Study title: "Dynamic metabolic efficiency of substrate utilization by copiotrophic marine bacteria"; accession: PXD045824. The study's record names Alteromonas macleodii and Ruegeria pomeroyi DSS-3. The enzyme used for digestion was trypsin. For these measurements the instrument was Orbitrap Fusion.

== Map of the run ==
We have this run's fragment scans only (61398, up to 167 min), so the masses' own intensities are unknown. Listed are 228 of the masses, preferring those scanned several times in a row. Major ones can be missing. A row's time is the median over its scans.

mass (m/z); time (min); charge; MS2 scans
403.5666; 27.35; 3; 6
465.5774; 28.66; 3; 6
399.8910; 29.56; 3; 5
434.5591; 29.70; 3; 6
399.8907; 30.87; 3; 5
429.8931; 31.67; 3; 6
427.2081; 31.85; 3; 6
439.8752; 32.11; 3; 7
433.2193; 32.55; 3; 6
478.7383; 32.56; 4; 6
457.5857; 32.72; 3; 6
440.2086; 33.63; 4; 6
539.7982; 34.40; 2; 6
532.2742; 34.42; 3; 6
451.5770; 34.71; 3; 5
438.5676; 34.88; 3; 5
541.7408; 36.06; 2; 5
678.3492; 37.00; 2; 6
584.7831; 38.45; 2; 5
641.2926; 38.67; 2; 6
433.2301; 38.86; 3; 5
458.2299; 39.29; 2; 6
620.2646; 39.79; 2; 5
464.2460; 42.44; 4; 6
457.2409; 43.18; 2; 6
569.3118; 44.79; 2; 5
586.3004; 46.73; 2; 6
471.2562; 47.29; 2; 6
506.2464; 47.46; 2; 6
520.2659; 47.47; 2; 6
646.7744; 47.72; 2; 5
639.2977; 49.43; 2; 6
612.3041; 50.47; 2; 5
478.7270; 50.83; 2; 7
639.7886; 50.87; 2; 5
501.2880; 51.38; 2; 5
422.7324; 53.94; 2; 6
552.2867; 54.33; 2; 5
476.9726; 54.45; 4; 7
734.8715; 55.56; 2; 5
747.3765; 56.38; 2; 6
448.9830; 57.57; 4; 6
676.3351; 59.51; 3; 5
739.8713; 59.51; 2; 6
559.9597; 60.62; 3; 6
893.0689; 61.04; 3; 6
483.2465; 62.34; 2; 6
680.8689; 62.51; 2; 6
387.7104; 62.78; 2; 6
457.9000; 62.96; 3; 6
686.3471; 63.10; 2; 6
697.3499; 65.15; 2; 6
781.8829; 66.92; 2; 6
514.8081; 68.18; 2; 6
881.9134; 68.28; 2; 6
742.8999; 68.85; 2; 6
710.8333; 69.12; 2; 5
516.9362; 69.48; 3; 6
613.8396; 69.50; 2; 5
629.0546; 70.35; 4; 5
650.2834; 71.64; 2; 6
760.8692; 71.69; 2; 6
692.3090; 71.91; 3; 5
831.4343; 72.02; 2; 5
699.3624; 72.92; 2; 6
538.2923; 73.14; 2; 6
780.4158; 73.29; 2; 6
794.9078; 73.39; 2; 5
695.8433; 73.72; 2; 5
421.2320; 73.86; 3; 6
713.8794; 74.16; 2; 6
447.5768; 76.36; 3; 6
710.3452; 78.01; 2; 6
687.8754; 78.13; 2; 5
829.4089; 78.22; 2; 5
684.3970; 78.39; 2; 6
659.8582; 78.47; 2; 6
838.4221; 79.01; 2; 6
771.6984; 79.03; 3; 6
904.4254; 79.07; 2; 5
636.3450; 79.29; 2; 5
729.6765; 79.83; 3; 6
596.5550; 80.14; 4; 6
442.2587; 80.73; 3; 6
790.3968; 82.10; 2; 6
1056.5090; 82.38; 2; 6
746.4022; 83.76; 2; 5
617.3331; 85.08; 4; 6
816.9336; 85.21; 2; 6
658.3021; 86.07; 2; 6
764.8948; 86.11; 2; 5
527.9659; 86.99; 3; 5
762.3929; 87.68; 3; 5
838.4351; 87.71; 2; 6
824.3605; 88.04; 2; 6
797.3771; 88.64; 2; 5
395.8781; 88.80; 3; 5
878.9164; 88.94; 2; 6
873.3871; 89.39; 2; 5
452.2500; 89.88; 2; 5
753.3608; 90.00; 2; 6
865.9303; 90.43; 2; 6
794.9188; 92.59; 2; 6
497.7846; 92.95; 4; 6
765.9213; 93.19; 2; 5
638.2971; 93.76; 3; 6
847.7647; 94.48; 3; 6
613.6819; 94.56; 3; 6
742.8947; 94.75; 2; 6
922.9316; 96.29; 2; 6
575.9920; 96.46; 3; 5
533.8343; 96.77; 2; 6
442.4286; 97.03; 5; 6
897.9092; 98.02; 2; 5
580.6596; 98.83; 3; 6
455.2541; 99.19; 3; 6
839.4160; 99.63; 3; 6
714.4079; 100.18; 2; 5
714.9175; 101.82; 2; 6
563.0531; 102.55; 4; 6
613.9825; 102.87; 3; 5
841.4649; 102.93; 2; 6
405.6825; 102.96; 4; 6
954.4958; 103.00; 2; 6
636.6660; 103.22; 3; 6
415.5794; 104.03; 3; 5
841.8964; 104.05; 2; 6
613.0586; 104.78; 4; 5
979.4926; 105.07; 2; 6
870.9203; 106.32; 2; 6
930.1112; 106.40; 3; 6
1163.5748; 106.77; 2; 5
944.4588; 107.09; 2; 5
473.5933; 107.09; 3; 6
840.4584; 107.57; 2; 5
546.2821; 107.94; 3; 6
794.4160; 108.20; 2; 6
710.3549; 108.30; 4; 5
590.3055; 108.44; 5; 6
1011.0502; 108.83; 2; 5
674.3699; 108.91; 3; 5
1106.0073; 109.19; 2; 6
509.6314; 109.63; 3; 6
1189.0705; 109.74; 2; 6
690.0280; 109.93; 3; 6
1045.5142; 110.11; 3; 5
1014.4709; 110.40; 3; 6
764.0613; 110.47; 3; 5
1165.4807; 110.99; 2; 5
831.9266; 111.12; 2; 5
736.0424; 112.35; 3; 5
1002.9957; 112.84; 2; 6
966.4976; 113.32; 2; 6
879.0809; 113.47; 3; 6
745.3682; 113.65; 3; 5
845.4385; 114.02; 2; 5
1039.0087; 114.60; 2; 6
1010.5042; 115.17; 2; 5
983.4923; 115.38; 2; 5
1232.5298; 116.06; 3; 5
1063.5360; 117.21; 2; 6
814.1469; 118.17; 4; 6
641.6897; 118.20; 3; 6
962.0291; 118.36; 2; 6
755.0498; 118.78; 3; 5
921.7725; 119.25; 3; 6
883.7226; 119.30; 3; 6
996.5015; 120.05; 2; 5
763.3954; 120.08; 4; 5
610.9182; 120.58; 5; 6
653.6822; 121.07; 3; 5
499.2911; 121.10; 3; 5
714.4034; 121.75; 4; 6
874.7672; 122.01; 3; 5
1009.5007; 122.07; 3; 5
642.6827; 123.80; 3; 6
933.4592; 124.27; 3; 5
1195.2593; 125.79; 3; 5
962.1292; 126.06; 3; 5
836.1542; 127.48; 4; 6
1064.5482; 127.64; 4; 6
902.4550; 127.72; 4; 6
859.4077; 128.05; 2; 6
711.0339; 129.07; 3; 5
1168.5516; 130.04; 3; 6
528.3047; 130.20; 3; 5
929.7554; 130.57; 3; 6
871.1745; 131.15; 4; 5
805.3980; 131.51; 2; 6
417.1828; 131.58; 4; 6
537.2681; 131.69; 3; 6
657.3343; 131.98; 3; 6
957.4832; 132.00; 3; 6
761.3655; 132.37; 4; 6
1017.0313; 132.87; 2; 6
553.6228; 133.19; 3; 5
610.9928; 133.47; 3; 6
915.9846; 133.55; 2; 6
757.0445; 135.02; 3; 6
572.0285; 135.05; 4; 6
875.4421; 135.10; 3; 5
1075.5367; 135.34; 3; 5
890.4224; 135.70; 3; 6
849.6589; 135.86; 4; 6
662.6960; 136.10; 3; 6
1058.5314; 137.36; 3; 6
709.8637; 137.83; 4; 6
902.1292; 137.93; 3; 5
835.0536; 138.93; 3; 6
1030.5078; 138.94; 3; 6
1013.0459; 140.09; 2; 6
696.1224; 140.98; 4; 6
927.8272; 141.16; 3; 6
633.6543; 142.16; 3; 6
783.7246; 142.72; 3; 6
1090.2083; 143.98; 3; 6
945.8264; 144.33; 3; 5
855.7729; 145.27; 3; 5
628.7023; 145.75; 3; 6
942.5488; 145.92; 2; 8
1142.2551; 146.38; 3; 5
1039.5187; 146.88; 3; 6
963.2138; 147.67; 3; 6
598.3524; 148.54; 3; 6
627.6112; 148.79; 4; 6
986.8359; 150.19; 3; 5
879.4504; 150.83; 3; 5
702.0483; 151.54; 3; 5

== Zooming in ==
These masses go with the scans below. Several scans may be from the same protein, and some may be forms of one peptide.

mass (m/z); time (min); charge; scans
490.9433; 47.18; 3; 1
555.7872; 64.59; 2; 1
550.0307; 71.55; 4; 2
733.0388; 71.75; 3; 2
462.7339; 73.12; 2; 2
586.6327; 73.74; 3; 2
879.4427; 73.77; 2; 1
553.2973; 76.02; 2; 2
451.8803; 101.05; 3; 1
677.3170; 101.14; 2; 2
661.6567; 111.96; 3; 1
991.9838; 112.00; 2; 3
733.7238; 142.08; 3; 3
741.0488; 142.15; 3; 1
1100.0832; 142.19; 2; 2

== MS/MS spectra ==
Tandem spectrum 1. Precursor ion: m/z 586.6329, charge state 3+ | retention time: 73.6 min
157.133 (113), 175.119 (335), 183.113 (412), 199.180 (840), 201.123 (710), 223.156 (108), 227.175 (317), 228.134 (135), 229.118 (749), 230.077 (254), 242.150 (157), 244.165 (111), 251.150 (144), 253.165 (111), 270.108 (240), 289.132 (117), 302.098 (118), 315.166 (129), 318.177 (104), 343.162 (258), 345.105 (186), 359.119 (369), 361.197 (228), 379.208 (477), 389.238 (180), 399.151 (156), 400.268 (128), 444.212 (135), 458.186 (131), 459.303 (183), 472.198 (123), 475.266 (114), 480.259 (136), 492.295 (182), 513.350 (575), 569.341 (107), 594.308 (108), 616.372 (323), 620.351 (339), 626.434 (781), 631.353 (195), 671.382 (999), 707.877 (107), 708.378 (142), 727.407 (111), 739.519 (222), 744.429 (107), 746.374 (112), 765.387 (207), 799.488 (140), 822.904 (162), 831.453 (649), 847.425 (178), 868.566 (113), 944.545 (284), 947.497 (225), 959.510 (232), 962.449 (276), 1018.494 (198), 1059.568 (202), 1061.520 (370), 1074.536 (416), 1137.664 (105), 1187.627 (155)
Peak annotations:
175.12	y1
201.12	a2
228.13	int GGL
229.12	b2
230.08	int DGG
343.16	int DGGL
345.11	int DDGG
458.19	b5
475.27	y4
480.26	y8^2+
594.31	y10^2+
671.38	y6
707.88	y13^2+
708.38	y13^2+ isotope
765.39	y14^2+
799.49	y7
822.90	y15^2+
959.51	y8
1074.54	y9
1187.63	y10
Hits:
* LDDGGLIDC(+57.02)KPVNVSR (prob. 0.99)

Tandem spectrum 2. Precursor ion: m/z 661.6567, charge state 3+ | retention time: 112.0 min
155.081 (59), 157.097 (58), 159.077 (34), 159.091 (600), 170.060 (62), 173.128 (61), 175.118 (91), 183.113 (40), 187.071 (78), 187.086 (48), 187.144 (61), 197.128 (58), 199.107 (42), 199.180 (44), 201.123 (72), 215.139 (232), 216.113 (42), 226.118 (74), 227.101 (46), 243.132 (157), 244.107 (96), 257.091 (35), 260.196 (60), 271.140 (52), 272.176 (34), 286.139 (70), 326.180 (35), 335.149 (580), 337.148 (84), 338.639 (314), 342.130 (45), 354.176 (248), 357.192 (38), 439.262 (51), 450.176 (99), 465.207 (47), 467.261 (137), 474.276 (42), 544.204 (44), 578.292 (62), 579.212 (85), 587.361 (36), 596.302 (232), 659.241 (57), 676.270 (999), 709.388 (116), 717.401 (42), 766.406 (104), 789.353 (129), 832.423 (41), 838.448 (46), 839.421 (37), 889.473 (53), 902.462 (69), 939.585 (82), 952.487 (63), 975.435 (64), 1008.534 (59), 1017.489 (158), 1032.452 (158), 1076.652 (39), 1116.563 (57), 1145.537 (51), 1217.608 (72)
Peak annotations:
155.08	int PG
159.09	immonium W
175.12	y1
199.11	int EP-CO
215.14	a2
216.11	int GW-CO
226.12	int PGA
227.10	int EP
243.13	b2
244.11	int GW
335.15	y2
338.64	y5^2+
342.13	int PED
354.18	int PGAQ
357.19	int IGW
450.18	y3
467.26	int PGAQI
578.29	b6-H2O
579.21	y4
596.30	b6
659.24	y5-NH3
676.27	y5
709.39	b7
789.35	y6
975.44	y7
1008.53	b10
1032.45	y8
1145.54	y9
Hits:
* LEPGAQIEIGWLPEDC(+57.02)R (prob. 0.99)

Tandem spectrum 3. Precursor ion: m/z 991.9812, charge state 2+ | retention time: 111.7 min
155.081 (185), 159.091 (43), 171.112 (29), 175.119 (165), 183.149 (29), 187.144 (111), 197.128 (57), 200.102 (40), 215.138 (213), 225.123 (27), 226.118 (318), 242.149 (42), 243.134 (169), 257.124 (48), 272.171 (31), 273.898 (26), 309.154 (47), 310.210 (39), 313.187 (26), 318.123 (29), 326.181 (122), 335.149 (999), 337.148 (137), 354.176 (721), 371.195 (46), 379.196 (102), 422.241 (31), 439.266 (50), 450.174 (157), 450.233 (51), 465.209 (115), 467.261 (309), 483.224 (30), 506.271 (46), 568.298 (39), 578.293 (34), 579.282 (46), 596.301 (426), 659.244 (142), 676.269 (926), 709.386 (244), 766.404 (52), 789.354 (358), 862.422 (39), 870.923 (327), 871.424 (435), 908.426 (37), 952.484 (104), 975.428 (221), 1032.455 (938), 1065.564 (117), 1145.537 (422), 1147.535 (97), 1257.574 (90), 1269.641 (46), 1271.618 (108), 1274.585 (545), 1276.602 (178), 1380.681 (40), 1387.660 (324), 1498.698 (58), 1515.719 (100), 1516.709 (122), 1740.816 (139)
Same neutral mass as scan 2, at another charge and at about the same time. Shared peaks include that scan's y1, y2, y3, y5, y6, y7, y8 and y9.
Peak annotations:
155.08	int PG
159.09	immonium W
171.11	int IG
175.12	y1
200.10	int AQ
215.14	a2
225.12	b2-H2O
226.12	int PGA
242.15	int QI
243.13	b2
257.12	int GAQ
313.19	int AQI
318.12	y2-NH3
335.15	y2
354.18	int PGAQ
379.20	b4-H2O
450.17	y3
450.23	b5-H2O
467.26	int PGAQI
578.29	b6-H2O
579.28	b6-NH3
596.30	b6
659.24	y5-NH3
676.27	y5
709.39	b7
789.35	y6
870.92	y15^2+
871.42	y15^2+ isotope
975.43	y7
1032.46	y8
1145.54	y9
1274.59	y10
1387.66	y11
1498.70	y12-NH3
1515.72	y12
1516.71	y12 isotope
1740.82	y15
Hits:
* LEPGAQIEIGWLPEDC(+57.02)R (prob. 0.99)

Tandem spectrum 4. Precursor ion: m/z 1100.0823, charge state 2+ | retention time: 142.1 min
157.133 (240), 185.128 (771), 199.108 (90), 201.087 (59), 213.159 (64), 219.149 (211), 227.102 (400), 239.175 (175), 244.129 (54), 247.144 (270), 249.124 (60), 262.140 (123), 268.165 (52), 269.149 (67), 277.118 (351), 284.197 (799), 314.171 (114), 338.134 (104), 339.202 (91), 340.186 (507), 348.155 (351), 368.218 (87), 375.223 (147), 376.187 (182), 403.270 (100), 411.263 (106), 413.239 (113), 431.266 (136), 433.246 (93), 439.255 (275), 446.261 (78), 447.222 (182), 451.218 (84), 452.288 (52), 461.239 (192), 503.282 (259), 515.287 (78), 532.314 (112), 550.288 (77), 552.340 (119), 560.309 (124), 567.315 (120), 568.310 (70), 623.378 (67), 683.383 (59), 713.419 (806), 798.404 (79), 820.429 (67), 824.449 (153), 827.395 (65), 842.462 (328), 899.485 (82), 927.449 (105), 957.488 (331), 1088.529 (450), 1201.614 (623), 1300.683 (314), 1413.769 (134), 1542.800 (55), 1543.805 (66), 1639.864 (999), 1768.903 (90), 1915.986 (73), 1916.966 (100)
Peak annotations:
157.13	a2
185.13	b2
199.11	int EP-CO
213.16	int LV
219.15	int VF-CO
227.10	int EP
244.13	y2-H2O
247.14	int VF
249.12	int FE-CO
262.14	y2
268.17	int PLG
277.12	int FE
284.20	b3
339.20	int PLGA
340.19	int PEL
375.22	y3
376.19	int VFE
403.27	a4
431.27	b4
439.26	int PELV
446.26	y4
452.29	int PLGAL
503.28	y5
532.31	a5
552.34	int PELVL
560.31	b5
567.32	int PLGALD
683.38	int PELVLM
713.42	y7
820.43	y15^2+
824.45	y8-H2O
842.46	y8
899.49	b8
957.49	y9
1088.53	y10
1201.61	y11
1300.68	y12
1413.77	y13
1542.80	y14
1543.81	y14 isotope
1639.86	y15
1768.90	y16
1915.99	y17
Hits:
* ALVFEPELVLMDEPLGALDK (prob. 0.99)

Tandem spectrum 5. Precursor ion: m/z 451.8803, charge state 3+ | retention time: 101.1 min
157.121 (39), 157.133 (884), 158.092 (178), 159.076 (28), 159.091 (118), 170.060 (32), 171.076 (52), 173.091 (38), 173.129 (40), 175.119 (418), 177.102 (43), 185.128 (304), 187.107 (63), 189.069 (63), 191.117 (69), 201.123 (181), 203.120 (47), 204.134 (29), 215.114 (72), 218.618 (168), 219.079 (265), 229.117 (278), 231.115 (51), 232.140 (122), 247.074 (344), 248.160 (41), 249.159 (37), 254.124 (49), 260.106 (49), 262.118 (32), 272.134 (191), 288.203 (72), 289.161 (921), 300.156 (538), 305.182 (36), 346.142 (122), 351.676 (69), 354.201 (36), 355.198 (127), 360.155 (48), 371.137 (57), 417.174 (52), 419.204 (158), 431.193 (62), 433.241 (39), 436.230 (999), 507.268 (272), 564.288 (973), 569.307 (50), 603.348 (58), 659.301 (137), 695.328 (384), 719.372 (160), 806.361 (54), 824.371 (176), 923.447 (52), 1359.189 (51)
Peak annotations:
157.13	a2
158.09	y1-NH3
175.12	y1
185.13	b2
189.07	int MG
201.12	int LD-CO
203.12	int MV-CO
215.11	y2-NH3
218.62	y4^2+
219.08	int DM-CO
229.12	int LD
231.12	int MV
232.14	y2
247.07	int DM
260.11	int MGA
262.12	int FGG
272.13	y3-NH3
289.16	y3
300.16	b3
346.14	int DMV
360.16	int LDM
419.20	y4-NH3
431.19	b4
436.23	y4
507.27	y5
564.29	y6
659.30	b6
695.33	y7
806.36	y8-H2O
824.37	y8
923.45	y9
Hits:
* ALDMVEMGAFGGR (prob. 0.99)

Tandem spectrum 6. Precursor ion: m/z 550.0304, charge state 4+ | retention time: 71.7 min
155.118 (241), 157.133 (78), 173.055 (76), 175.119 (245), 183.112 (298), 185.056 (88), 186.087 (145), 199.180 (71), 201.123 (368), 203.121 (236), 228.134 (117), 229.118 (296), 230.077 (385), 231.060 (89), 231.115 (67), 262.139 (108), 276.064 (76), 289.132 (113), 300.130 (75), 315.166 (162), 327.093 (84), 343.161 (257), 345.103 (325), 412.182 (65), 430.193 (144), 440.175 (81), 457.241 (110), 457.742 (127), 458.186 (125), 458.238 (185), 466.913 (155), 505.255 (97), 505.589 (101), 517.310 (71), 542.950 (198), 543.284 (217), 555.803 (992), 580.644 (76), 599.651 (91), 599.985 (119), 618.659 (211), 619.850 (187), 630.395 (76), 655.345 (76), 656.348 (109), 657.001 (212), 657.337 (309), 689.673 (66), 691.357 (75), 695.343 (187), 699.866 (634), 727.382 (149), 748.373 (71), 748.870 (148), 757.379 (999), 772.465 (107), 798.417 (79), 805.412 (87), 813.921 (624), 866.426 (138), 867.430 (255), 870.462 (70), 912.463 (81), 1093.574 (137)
Against scan 1, the neutral mass is about 439.22 Da heavier. The peaks in common include that scan's b2, b5 and y1. Moved by the same mass, divided by the ion's charge: that scan's y8^2+ to 699.87 (y12^2+ here), y10^2+ to 813.92 (y14^2+ here).
Peak annotations:
173.06	int DG
175.12	y1
201.12	a2
228.13	int GGL
229.12	b2
230.08	int DGG
231.06	int DD
276.06	int DC(+57.02)
289.13	int C(+57.02)K
343.16	int DGGL
345.10	int DDGG
430.19	a5
440.18	b5-H2O
457.74	y8^2+
458.19	b5
458.24	y4
466.91	y12^3+
505.26	y13^3+
505.59	y13^3+ isotope
542.95	y14^3+
543.28	y14^3+ isotope
555.80	y10^2+
580.64	y15^3+
599.65	y16^3+
599.99	y16^3+ isotope
618.66	y17^3+
619.85	y11^2+
657.00	y18^3+
657.34	y18^3+ isotope
691.36	y12-NH3^2+
695.34	y19^3+
699.87	y12^2+
748.37	y13-H2O^2+
748.87	b14^2+
757.38	y13^2+
805.41	y14-NH3^2+
813.92	y14^2+
870.46	y15^2+
1093.57	y10-NH3
Hits:
* LDDGGLIDC(+57.02)KPVNVSRPGER (prob. 0.99)

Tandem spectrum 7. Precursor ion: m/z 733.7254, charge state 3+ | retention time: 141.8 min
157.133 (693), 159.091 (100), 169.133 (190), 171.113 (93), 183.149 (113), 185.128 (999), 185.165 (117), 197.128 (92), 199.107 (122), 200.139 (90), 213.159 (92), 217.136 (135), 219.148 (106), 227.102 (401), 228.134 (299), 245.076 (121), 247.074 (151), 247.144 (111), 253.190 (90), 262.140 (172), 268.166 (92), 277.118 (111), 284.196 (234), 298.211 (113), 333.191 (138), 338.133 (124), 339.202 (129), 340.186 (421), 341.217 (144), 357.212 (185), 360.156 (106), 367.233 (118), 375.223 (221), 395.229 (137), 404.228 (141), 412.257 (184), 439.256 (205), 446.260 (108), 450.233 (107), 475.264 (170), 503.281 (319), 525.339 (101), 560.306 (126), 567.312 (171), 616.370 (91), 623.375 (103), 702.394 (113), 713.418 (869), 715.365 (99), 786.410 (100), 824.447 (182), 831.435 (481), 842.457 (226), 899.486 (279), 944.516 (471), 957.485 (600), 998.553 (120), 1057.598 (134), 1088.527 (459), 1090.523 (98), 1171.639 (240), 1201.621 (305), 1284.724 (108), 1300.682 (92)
The same neutral mass as scan 4, at another charge and at about the same time. Shared peaks include that scan's y4, y5, y7, y8, y9, y10, y11 and y12.
Peak annotations:
157.13	a2
171.11	int LG
185.13	b2
185.17	int LV-CO
199.11	int EP-CO
213.16	int LV
219.15	int VF-CO
227.10	int EP
245.08	int DE
247.07	int MD
247.14	int VF
262.14	y2
268.17	int PLG
277.12	int FE
284.20	b3
339.20	int PLGA
340.19	int PEL
357.21	y7^2+
360.16	int LMD
375.22	y3
439.26	int PELV
446.26	y4
503.28	y5
560.31	b5
567.31	int PLGALD
616.37	y6
713.42	y7
824.45	y8-H2O
842.46	y8
899.49	b8
957.49	y9
998.55	b9
1088.53	y10
1201.62	y11
1300.68	y12
Hits:
* ALVFEPELVLMDEPLGALDK (prob. 0.99)

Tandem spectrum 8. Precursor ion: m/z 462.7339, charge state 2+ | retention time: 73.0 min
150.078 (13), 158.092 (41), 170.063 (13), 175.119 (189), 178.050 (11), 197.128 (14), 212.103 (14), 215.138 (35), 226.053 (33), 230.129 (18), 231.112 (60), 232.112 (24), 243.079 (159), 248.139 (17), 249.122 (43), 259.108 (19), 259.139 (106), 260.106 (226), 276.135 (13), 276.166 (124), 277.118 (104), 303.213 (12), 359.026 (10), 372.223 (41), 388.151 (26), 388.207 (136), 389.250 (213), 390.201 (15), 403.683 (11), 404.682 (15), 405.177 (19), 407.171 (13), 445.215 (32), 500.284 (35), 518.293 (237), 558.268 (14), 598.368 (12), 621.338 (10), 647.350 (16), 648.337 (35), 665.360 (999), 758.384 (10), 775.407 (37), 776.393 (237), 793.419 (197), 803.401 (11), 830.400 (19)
Peak annotations:
158.09	y1-NH3
175.12	y1
197.13	int IT-H2O
215.14	int IT
232.11	a2
243.08	b2-NH3
248.14	int QF-CO
249.12	int FE-CO
259.11	int FE-H2O
259.14	y2-NH3
260.11	b2
276.14	int QF
276.17	y2
277.12	int FE
372.22	y3-NH3
388.21	y6-H2O^2+
389.25	y3
390.20	int FEI
405.18	int QFE
407.17	b3
500.28	y4-H2O
518.29	y4
647.35	y5-H2O
648.34	y5-NH3
665.36	y5
775.41	y6-H2O
776.39	y6-NH3
793.42	y6
Hits:
* MQFEITR (prob. 0.99)

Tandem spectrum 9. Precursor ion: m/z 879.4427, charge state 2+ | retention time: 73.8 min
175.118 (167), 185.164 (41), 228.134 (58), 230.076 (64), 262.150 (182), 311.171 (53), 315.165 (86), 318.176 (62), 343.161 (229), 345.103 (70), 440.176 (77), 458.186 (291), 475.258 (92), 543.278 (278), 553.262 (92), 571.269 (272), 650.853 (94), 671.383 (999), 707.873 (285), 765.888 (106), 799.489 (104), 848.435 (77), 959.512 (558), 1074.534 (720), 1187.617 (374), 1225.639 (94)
The same neutral mass as scan 1, in a different charge state and at about the same time. Shared peaks include that scan's b5, y1, y4, y6, y8, y9, y10 and y13^2+.
Peak annotations:
175.12	y1
228.13	int GGL
230.08	int DGG
262.15	y2
311.17	int PVN
343.16	int DGGL
345.10	int DDGG
440.18	b5-H2O
458.19	b5
475.26	y4
543.28	a6
553.26	b6-H2O
571.27	b6
650.85	y11^2+
671.38	y6
707.87	y13^2+
959.51	y8
1074.53	y9
1187.62	y10
Hits:
* LDDGGLIDC(+57.02)KPVNVSR (prob. 0.99)

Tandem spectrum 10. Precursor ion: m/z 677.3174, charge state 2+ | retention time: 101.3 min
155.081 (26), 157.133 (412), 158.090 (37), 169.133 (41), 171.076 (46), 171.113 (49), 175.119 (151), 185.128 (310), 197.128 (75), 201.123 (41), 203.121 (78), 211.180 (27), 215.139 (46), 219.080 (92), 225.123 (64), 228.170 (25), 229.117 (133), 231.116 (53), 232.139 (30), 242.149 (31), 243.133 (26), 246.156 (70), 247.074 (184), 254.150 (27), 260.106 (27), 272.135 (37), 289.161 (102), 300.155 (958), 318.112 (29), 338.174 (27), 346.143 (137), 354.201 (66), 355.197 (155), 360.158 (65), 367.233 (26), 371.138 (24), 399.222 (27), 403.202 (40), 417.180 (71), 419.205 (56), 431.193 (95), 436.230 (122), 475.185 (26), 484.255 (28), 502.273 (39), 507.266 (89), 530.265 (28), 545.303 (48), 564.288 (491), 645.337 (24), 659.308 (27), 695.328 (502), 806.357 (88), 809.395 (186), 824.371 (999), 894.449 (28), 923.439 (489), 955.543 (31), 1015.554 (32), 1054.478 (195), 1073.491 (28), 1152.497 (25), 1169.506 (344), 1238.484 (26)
The same neutral mass as scan 5, in a different charge state and at about the same time. Shared peaks include that scan's y2, y3, y4, y5, y6, y7, y8 and y9.
Peak annotations:
157.13	a2
158.09	y1-NH3
175.12	y1
185.13	b2
201.12	int LD-CO
203.12	int MV-CO
219.08	int DM-CO
229.12	int LD
231.12	int MV
232.14	y2
247.07	int DM
260.11	int MGA
272.14	y3-NH3
289.16	y3
300.16	b3
318.11	int EMG
346.14	int DMV
360.16	int LDM
403.20	a4
417.18	int VEMG
419.21	y4-NH3
431.19	b4
436.23	y4
475.19	int DMVE
507.27	y5
530.27	b5
564.29	y6
659.31	b6
695.33	y7
806.36	y8-H2O
824.37	y8
923.44	y9
1054.48	y10
1169.51	y11
Hits:
* ALDMVEMGAFGGR (prob. 0.99)

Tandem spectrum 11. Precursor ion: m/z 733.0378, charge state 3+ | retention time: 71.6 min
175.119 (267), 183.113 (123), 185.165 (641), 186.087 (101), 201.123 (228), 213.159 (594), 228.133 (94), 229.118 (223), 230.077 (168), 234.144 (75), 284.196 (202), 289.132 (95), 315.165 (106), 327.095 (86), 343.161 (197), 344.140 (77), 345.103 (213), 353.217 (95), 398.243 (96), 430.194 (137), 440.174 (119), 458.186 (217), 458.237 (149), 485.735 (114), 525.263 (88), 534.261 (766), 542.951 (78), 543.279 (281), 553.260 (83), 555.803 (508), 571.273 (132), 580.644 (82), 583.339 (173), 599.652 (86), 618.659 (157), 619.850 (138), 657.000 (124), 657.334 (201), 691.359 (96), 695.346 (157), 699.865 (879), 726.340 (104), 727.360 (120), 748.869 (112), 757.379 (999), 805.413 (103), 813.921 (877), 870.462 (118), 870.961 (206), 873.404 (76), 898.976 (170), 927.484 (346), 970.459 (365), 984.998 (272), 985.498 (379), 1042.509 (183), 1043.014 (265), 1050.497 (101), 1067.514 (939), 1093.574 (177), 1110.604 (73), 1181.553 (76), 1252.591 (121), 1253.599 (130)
The same neutral mass as scan 6, at another charge and at about the same time. Recurring here: that scan's y11^2+, y12^2+, y13^2+, y14^2+, y15^2+, y17^3+, y18^3+ and y19^3+.
Peak annotations:
175.12	y1
201.12	a2
228.13	int GGL
229.12	b2
230.08	int DGG
289.13	int C(+57.02)K
343.16	int DGGL
344.14	b3
345.10	int DDGG
430.19	a5
440.17	b5-H2O
458.19	b5
458.24	y4
543.28	a6
553.26	b6-H2O
555.80	y10^2+
571.27	b6
618.66	y17^3+
619.85	y11^2+
657.00	y18^3+
657.33	y18^3+ isotope
695.35	y19^3+
699.87	y12^2+
727.36	p-NH3^3+
748.87	b14^2+
757.38	y13^2+
805.41	y14-NH3^2+
813.92	y14^2+
870.46	y15^2+
870.96	y15^2+ isotope
898.98	y16^2+
927.48	y17^2+
985.00	y18^2+
985.50	y18^2+ isotope
1042.51	y19^2+
1043.01	y19^2+ isotope
1093.57	y10-NH3
1110.60	y10
Hits:
* LDDGGLIDC(+57.02)KPVNVSRPGER (prob. 0.99)
Probably co-isolated: VIANPPFSQNYSK (2+, m/z 732.88): b2 213.16, y2 234.14, b3 284.20, y6 726.34, y7 873.40, y8 970.46, y9 1067.51, y10 1181.55, y11 1252.59

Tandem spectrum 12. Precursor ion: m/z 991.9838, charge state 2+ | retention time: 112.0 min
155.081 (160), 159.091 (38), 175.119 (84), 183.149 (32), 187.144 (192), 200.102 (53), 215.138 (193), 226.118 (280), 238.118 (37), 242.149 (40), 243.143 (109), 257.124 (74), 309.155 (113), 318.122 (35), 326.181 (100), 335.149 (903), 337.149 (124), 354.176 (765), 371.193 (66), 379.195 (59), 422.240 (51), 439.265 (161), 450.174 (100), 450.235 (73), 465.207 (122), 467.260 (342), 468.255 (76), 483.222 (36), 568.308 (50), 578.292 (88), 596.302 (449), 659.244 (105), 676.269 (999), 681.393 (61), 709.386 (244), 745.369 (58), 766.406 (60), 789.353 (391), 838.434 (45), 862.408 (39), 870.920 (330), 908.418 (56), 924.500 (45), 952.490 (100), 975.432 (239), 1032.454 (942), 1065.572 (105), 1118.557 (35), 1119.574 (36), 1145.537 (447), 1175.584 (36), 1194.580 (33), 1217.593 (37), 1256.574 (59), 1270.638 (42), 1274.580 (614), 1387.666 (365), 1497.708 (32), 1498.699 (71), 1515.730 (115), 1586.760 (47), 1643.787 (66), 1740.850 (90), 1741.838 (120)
Same neutral mass as scan 2, at another charge and at about the same time. Recurring here: scan 2's y1, y2, y3, y5, y6, y7, y8 and y9.
Peak annotations:
155.08	int PG
159.09	immonium W
175.12	y1
200.10	int AQ
215.14	a2
226.12	int PGA
242.15	int QI
257.12	int GAQ
318.12	y2-NH3
335.15	y2
354.18	int PGAQ
371.19	int QIE
379.20	b4-H2O
450.17	y3
450.24	b5-H2O
467.26	int PGAQI
568.31	a6
578.29	b6-H2O
596.30	b6
659.24	y5-NH3
676.27	y5
681.39	a7
709.39	b7
789.35	y6
838.43	b8
862.41	y15-NH3^2+
870.92	y15^2+
975.43	y7
1032.45	y8
1145.54	y9
1256.57	y10-H2O
1274.58	y10
1387.67	y11
1497.71	y12-H2O
1498.70	y12-NH3
1515.73	y12
1586.76	y13
1643.79	y14
Hits:
* LEPGAQIEIGWLPEDC(+57.02)R (prob. 0.99)

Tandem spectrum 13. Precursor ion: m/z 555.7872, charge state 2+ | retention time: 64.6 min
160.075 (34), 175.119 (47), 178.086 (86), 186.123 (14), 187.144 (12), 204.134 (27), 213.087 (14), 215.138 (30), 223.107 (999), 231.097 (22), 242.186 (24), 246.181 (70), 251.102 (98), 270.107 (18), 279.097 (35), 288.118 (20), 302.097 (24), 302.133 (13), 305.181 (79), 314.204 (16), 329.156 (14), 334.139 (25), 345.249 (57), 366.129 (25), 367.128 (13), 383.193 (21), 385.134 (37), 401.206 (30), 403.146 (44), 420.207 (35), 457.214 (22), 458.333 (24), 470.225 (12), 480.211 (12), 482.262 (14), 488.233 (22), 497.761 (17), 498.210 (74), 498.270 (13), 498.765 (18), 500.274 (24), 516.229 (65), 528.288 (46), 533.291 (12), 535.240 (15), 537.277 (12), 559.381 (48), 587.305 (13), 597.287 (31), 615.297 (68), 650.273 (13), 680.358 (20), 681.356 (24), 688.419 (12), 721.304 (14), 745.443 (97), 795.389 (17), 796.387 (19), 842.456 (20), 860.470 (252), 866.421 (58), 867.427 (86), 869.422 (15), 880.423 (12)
Peak annotations:
187.14	int TL-CO
213.09	int ET-H2O
215.14	int TL
223.11	a2
231.10	int ET
246.18	y2
251.10	b2
270.11	int GET-H2O
279.10	int YD
288.12	int GET
302.10	int DGE
314.20	int TLV
345.25	y3
366.13	b3
401.21	int GETL
403.15	int DGET
458.33	y4
559.38	y5
688.42	y6
745.44	y7
842.46	y8-H2O
860.47	y8
Hits:
* SYDGETLVVK (prob. 0.99)

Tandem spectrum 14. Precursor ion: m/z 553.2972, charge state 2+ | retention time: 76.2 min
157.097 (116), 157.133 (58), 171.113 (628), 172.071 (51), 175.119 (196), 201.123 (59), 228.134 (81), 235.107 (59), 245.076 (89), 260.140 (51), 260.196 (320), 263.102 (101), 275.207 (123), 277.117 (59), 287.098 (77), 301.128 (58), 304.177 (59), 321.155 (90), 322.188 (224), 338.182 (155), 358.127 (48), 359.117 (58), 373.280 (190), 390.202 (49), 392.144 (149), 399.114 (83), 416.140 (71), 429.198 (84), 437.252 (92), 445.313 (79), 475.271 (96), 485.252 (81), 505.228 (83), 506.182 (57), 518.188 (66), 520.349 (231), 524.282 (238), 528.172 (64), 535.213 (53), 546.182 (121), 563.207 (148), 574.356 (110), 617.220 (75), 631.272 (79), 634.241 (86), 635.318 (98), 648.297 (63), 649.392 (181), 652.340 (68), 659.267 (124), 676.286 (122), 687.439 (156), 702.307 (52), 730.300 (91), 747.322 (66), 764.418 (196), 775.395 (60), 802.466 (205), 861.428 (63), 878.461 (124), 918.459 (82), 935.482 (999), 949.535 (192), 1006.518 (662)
Peak annotations:
171.11	b2
172.07	int GN
228.13	b3
245.08	int DE
260.20	y2
277.12	int EF
287.10	int GND
359.12	int NDE
373.28	y3
390.20	int EFI
392.14	int DEF
416.14	int GNDE
505.23	int DEFI
520.35	y4
649.39	y5
764.42	y6
861.43	y7-NH3
878.46	y7
918.46	y8-NH3
935.48	y8
1006.52	y9
Hits:
* VAGNDEFIIK (prob. 0.99)

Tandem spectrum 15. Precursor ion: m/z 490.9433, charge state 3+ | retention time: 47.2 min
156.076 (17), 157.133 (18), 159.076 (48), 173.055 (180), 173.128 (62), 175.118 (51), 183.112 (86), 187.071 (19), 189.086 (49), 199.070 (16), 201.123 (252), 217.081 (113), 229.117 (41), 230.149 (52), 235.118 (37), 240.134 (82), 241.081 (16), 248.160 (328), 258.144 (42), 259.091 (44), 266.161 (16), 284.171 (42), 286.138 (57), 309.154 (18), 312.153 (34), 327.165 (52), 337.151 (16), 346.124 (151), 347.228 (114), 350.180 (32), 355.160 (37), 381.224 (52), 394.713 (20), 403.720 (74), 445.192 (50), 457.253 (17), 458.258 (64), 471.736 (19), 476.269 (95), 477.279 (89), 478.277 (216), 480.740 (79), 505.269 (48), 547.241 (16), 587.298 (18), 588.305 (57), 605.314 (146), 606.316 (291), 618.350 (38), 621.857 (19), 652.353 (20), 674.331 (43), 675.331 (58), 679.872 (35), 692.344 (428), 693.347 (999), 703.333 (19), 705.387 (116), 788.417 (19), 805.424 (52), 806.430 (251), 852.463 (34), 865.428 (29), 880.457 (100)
Peak annotations:
201.12	a2
229.12	b2
258.14	a3
266.16	y2-H2O
284.17	y2
286.14	b3
381.22	y3
458.26	y8-NH3^2+
478.28	y4
621.86	y11^2+
852.46	a8
880.46	b8
Hits:
* LDGRPINNIPPHK (prob. 0.98)

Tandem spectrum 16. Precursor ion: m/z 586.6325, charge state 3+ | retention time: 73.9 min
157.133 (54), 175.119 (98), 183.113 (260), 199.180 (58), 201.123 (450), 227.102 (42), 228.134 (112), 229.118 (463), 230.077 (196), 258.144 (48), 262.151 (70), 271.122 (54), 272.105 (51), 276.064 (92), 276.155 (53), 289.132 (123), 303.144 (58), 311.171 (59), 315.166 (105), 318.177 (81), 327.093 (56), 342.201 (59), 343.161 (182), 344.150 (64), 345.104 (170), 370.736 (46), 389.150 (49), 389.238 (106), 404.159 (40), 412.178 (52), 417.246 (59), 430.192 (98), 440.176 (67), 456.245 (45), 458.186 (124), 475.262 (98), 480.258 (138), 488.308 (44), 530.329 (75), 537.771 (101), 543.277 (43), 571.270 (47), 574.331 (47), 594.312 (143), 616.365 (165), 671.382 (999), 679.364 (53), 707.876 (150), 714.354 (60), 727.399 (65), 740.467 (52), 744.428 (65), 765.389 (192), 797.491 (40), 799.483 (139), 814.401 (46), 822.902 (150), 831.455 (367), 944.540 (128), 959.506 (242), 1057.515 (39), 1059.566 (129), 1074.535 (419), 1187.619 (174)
Same precursor as scan 1 and at about the same time. The peaks in common include scan 1's y8, y8^2+, y9, y10, y10^2+, y13^2+, y14^2+ and y15^2+.
Peak annotations:
175.12	y1
201.12	a2
228.13	int GGL
229.12	b2
230.08	int DGG
262.15	y2
276.06	int DC(+57.02)
289.13	int C(+57.02)K
311.17	int PVN
342.20	int LID
343.16	int DGGL
345.10	int DDGG
389.15	int IDC(+57.02)
404.16	int DC(+57.02)K
430.19	a5
440.18	b5-H2O
458.19	b5
475.26	y4
480.26	y8^2+
537.77	y9^2+
543.28	a6
571.27	b6
574.33	y5
594.31	y10^2+
671.38	y6
679.36	y12^2+
707.88	y13^2+
765.39	y14^2+
799.48	y7
822.90	y15^2+
959.51	y8
1057.52	y9-NH3
1074.54	y9
1187.62	y10
Hits:
* LDDGGLIDC(+57.02)KPVNVSR (prob. 0.99)

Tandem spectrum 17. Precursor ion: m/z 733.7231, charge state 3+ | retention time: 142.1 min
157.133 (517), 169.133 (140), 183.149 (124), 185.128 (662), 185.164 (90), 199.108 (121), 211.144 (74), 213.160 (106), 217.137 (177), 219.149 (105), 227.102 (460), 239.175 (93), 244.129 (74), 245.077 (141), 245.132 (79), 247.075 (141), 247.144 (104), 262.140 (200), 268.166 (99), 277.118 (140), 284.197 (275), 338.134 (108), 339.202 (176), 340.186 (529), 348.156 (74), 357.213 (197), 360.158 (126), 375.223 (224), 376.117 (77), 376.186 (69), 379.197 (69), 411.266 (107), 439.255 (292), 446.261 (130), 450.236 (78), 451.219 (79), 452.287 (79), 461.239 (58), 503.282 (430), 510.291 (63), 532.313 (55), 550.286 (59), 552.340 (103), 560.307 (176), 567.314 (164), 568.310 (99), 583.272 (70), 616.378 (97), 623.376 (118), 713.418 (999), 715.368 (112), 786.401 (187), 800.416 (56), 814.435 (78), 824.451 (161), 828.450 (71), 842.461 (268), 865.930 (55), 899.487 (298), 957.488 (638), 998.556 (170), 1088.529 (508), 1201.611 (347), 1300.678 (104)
Same neutral mass as scan 4, in a different charge state and at about the same time. Shared peaks include scan 4's y4, y5, y7, y8, y9, y10, y11 and y12.
Peak annotations:
157.13	a2
183.15	int PL-CO
185.13	b2
185.16	int LV-CO
199.11	int EP-CO
211.14	int PL
213.16	int LV
217.14	int LM-CO
219.15	int VF-CO
227.10	int EP
244.13	y2-H2O
245.08	int DE
245.13	int LM
247.08	int MD
247.14	int VF
262.14	y2
268.17	int PLG
277.12	int FE
284.20	b3
339.20	int PLGA
340.19	int PEL
357.21	y7^2+
360.16	int LMD
375.22	y3
376.12	int MDE
376.19	int VFE
439.26	int PELV
446.26	y4
452.29	int PLGAL
503.28	y5
532.31	a5
552.34	int PELVL
560.31	b5
567.31	int PLGALD
713.42	y7
786.40	b7
824.45	y8-H2O
842.46	y8
899.49	b8
957.49	y9
998.56	b9
1088.53	y10
1201.61	y11
1300.68	y12
Hits:
* ALVFEPELVLMDEPLGALDK (prob. 0.99)

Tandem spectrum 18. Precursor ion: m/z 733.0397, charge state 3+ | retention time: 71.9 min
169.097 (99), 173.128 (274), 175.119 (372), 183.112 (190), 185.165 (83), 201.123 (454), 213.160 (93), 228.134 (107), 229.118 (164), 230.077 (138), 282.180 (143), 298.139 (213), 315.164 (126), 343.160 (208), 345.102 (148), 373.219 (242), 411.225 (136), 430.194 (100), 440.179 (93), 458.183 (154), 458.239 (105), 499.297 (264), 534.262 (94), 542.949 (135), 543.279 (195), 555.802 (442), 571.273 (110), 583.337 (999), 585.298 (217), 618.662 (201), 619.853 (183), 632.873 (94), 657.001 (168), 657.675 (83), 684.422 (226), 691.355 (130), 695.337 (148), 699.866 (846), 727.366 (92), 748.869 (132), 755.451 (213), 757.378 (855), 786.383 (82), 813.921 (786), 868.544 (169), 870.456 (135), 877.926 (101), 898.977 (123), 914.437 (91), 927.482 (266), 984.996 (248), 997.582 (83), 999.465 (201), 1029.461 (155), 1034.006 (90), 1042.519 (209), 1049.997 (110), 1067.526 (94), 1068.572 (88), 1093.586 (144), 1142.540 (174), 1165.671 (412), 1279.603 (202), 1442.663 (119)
Same neutral mass as scan 6, in a different charge state and at about the same time. Shared peaks include that scan's y4, y10^2+, y11^2+, y12^2+, y13^2+, y14^2+, y17^3+ and y18^3+.
Peak annotations:
175.12	y1
201.12	a2
228.13	int GGL
229.12	b2
230.08	int DGG
343.16	int DGGL
345.10	int DDGG
430.19	a5
440.18	b5-H2O
458.18	b5
458.24	y4
543.28	a6
555.80	y10^2+
571.27	b6
618.66	y17^3+
619.85	y11^2+
657.00	y18^3+
691.36	y12-NH3^2+
699.87	y12^2+
727.37	p-NH3^3+
748.87	b14^2+
757.38	y13^2+
813.92	y14^2+
870.46	b16^2+
898.98	y16^2+
927.48	y17^2+
985.00	y18^2+
1034.01	y19-NH3^2+
1042.52	y19^2+
1093.59	y10-NH3
Hits:
* LDDGGLIDC(+57.02)KPVNVSRPGER (prob. 0.99)
Probably co-isolated: LSVPAELAGKPVQR (2+, m/z 732.93): y4 499.30, y7 755.45, y9 997.58, y11 1165.67

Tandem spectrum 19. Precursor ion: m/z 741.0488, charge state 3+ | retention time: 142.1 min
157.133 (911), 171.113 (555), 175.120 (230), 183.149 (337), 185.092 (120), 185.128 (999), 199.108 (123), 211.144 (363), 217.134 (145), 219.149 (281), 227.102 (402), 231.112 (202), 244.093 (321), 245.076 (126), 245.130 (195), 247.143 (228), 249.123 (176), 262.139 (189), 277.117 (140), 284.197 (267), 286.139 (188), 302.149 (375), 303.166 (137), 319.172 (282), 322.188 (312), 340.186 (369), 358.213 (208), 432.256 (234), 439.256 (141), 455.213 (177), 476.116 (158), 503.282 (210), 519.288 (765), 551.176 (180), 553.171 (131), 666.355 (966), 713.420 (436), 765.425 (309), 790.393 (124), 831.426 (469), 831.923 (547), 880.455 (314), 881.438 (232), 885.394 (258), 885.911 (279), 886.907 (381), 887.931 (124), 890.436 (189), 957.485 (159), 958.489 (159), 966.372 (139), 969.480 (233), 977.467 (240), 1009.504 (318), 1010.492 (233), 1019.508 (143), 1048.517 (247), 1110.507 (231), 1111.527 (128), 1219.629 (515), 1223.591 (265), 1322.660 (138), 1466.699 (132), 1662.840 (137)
Peak annotations: nothing assigned
Hits: unknown

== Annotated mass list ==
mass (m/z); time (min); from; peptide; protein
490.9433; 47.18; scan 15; LDGRPINNIPPHK; potA
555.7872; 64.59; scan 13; SYDGETLVVK; potA
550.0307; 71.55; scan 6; LDDGGLIDC(+57.02)KPVNVSRPGER; potA
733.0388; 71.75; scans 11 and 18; LDDGGLIDC(+57.02)KPVNVSRPGER; potA
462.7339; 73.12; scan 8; MQFEITR; potA
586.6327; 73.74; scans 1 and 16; LDDGGLIDC(+57.02)KPVNVSR; potA
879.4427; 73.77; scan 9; LDDGGLIDC(+57.02)KPVNVSR; potA
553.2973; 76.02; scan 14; VAGNDEFIIK; potA
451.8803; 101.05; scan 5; ALDMVEMGAFGGR; potA
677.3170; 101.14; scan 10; ALDMVEMGAFGGR; potA
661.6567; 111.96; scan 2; LEPGAQIEIGWLPEDC(+57.02)R; potA
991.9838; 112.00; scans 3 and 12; LEPGAQIEIGWLPEDC(+57.02)R; potA
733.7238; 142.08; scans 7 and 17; ALVFEPELVLMDEPLGALDK; potA
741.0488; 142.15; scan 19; unlabelled; -
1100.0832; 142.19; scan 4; ALVFEPELVLMDEPLGALDK; potA

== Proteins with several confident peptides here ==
- Scans 1, 2, 3, 4, 5, 6, 7, 8, 9, 10, 11, 12, 13, 14, 15, 16, 17 and 18: 9 peptides of Spermidine/putrescine import ATP-binding protein PotA (potA, Q5LMU0). These scans cover residues 25-34, 76-88, 131-143, 161-180, 186-192, 270-289, 333-342 and 352-368 of its 372 residues.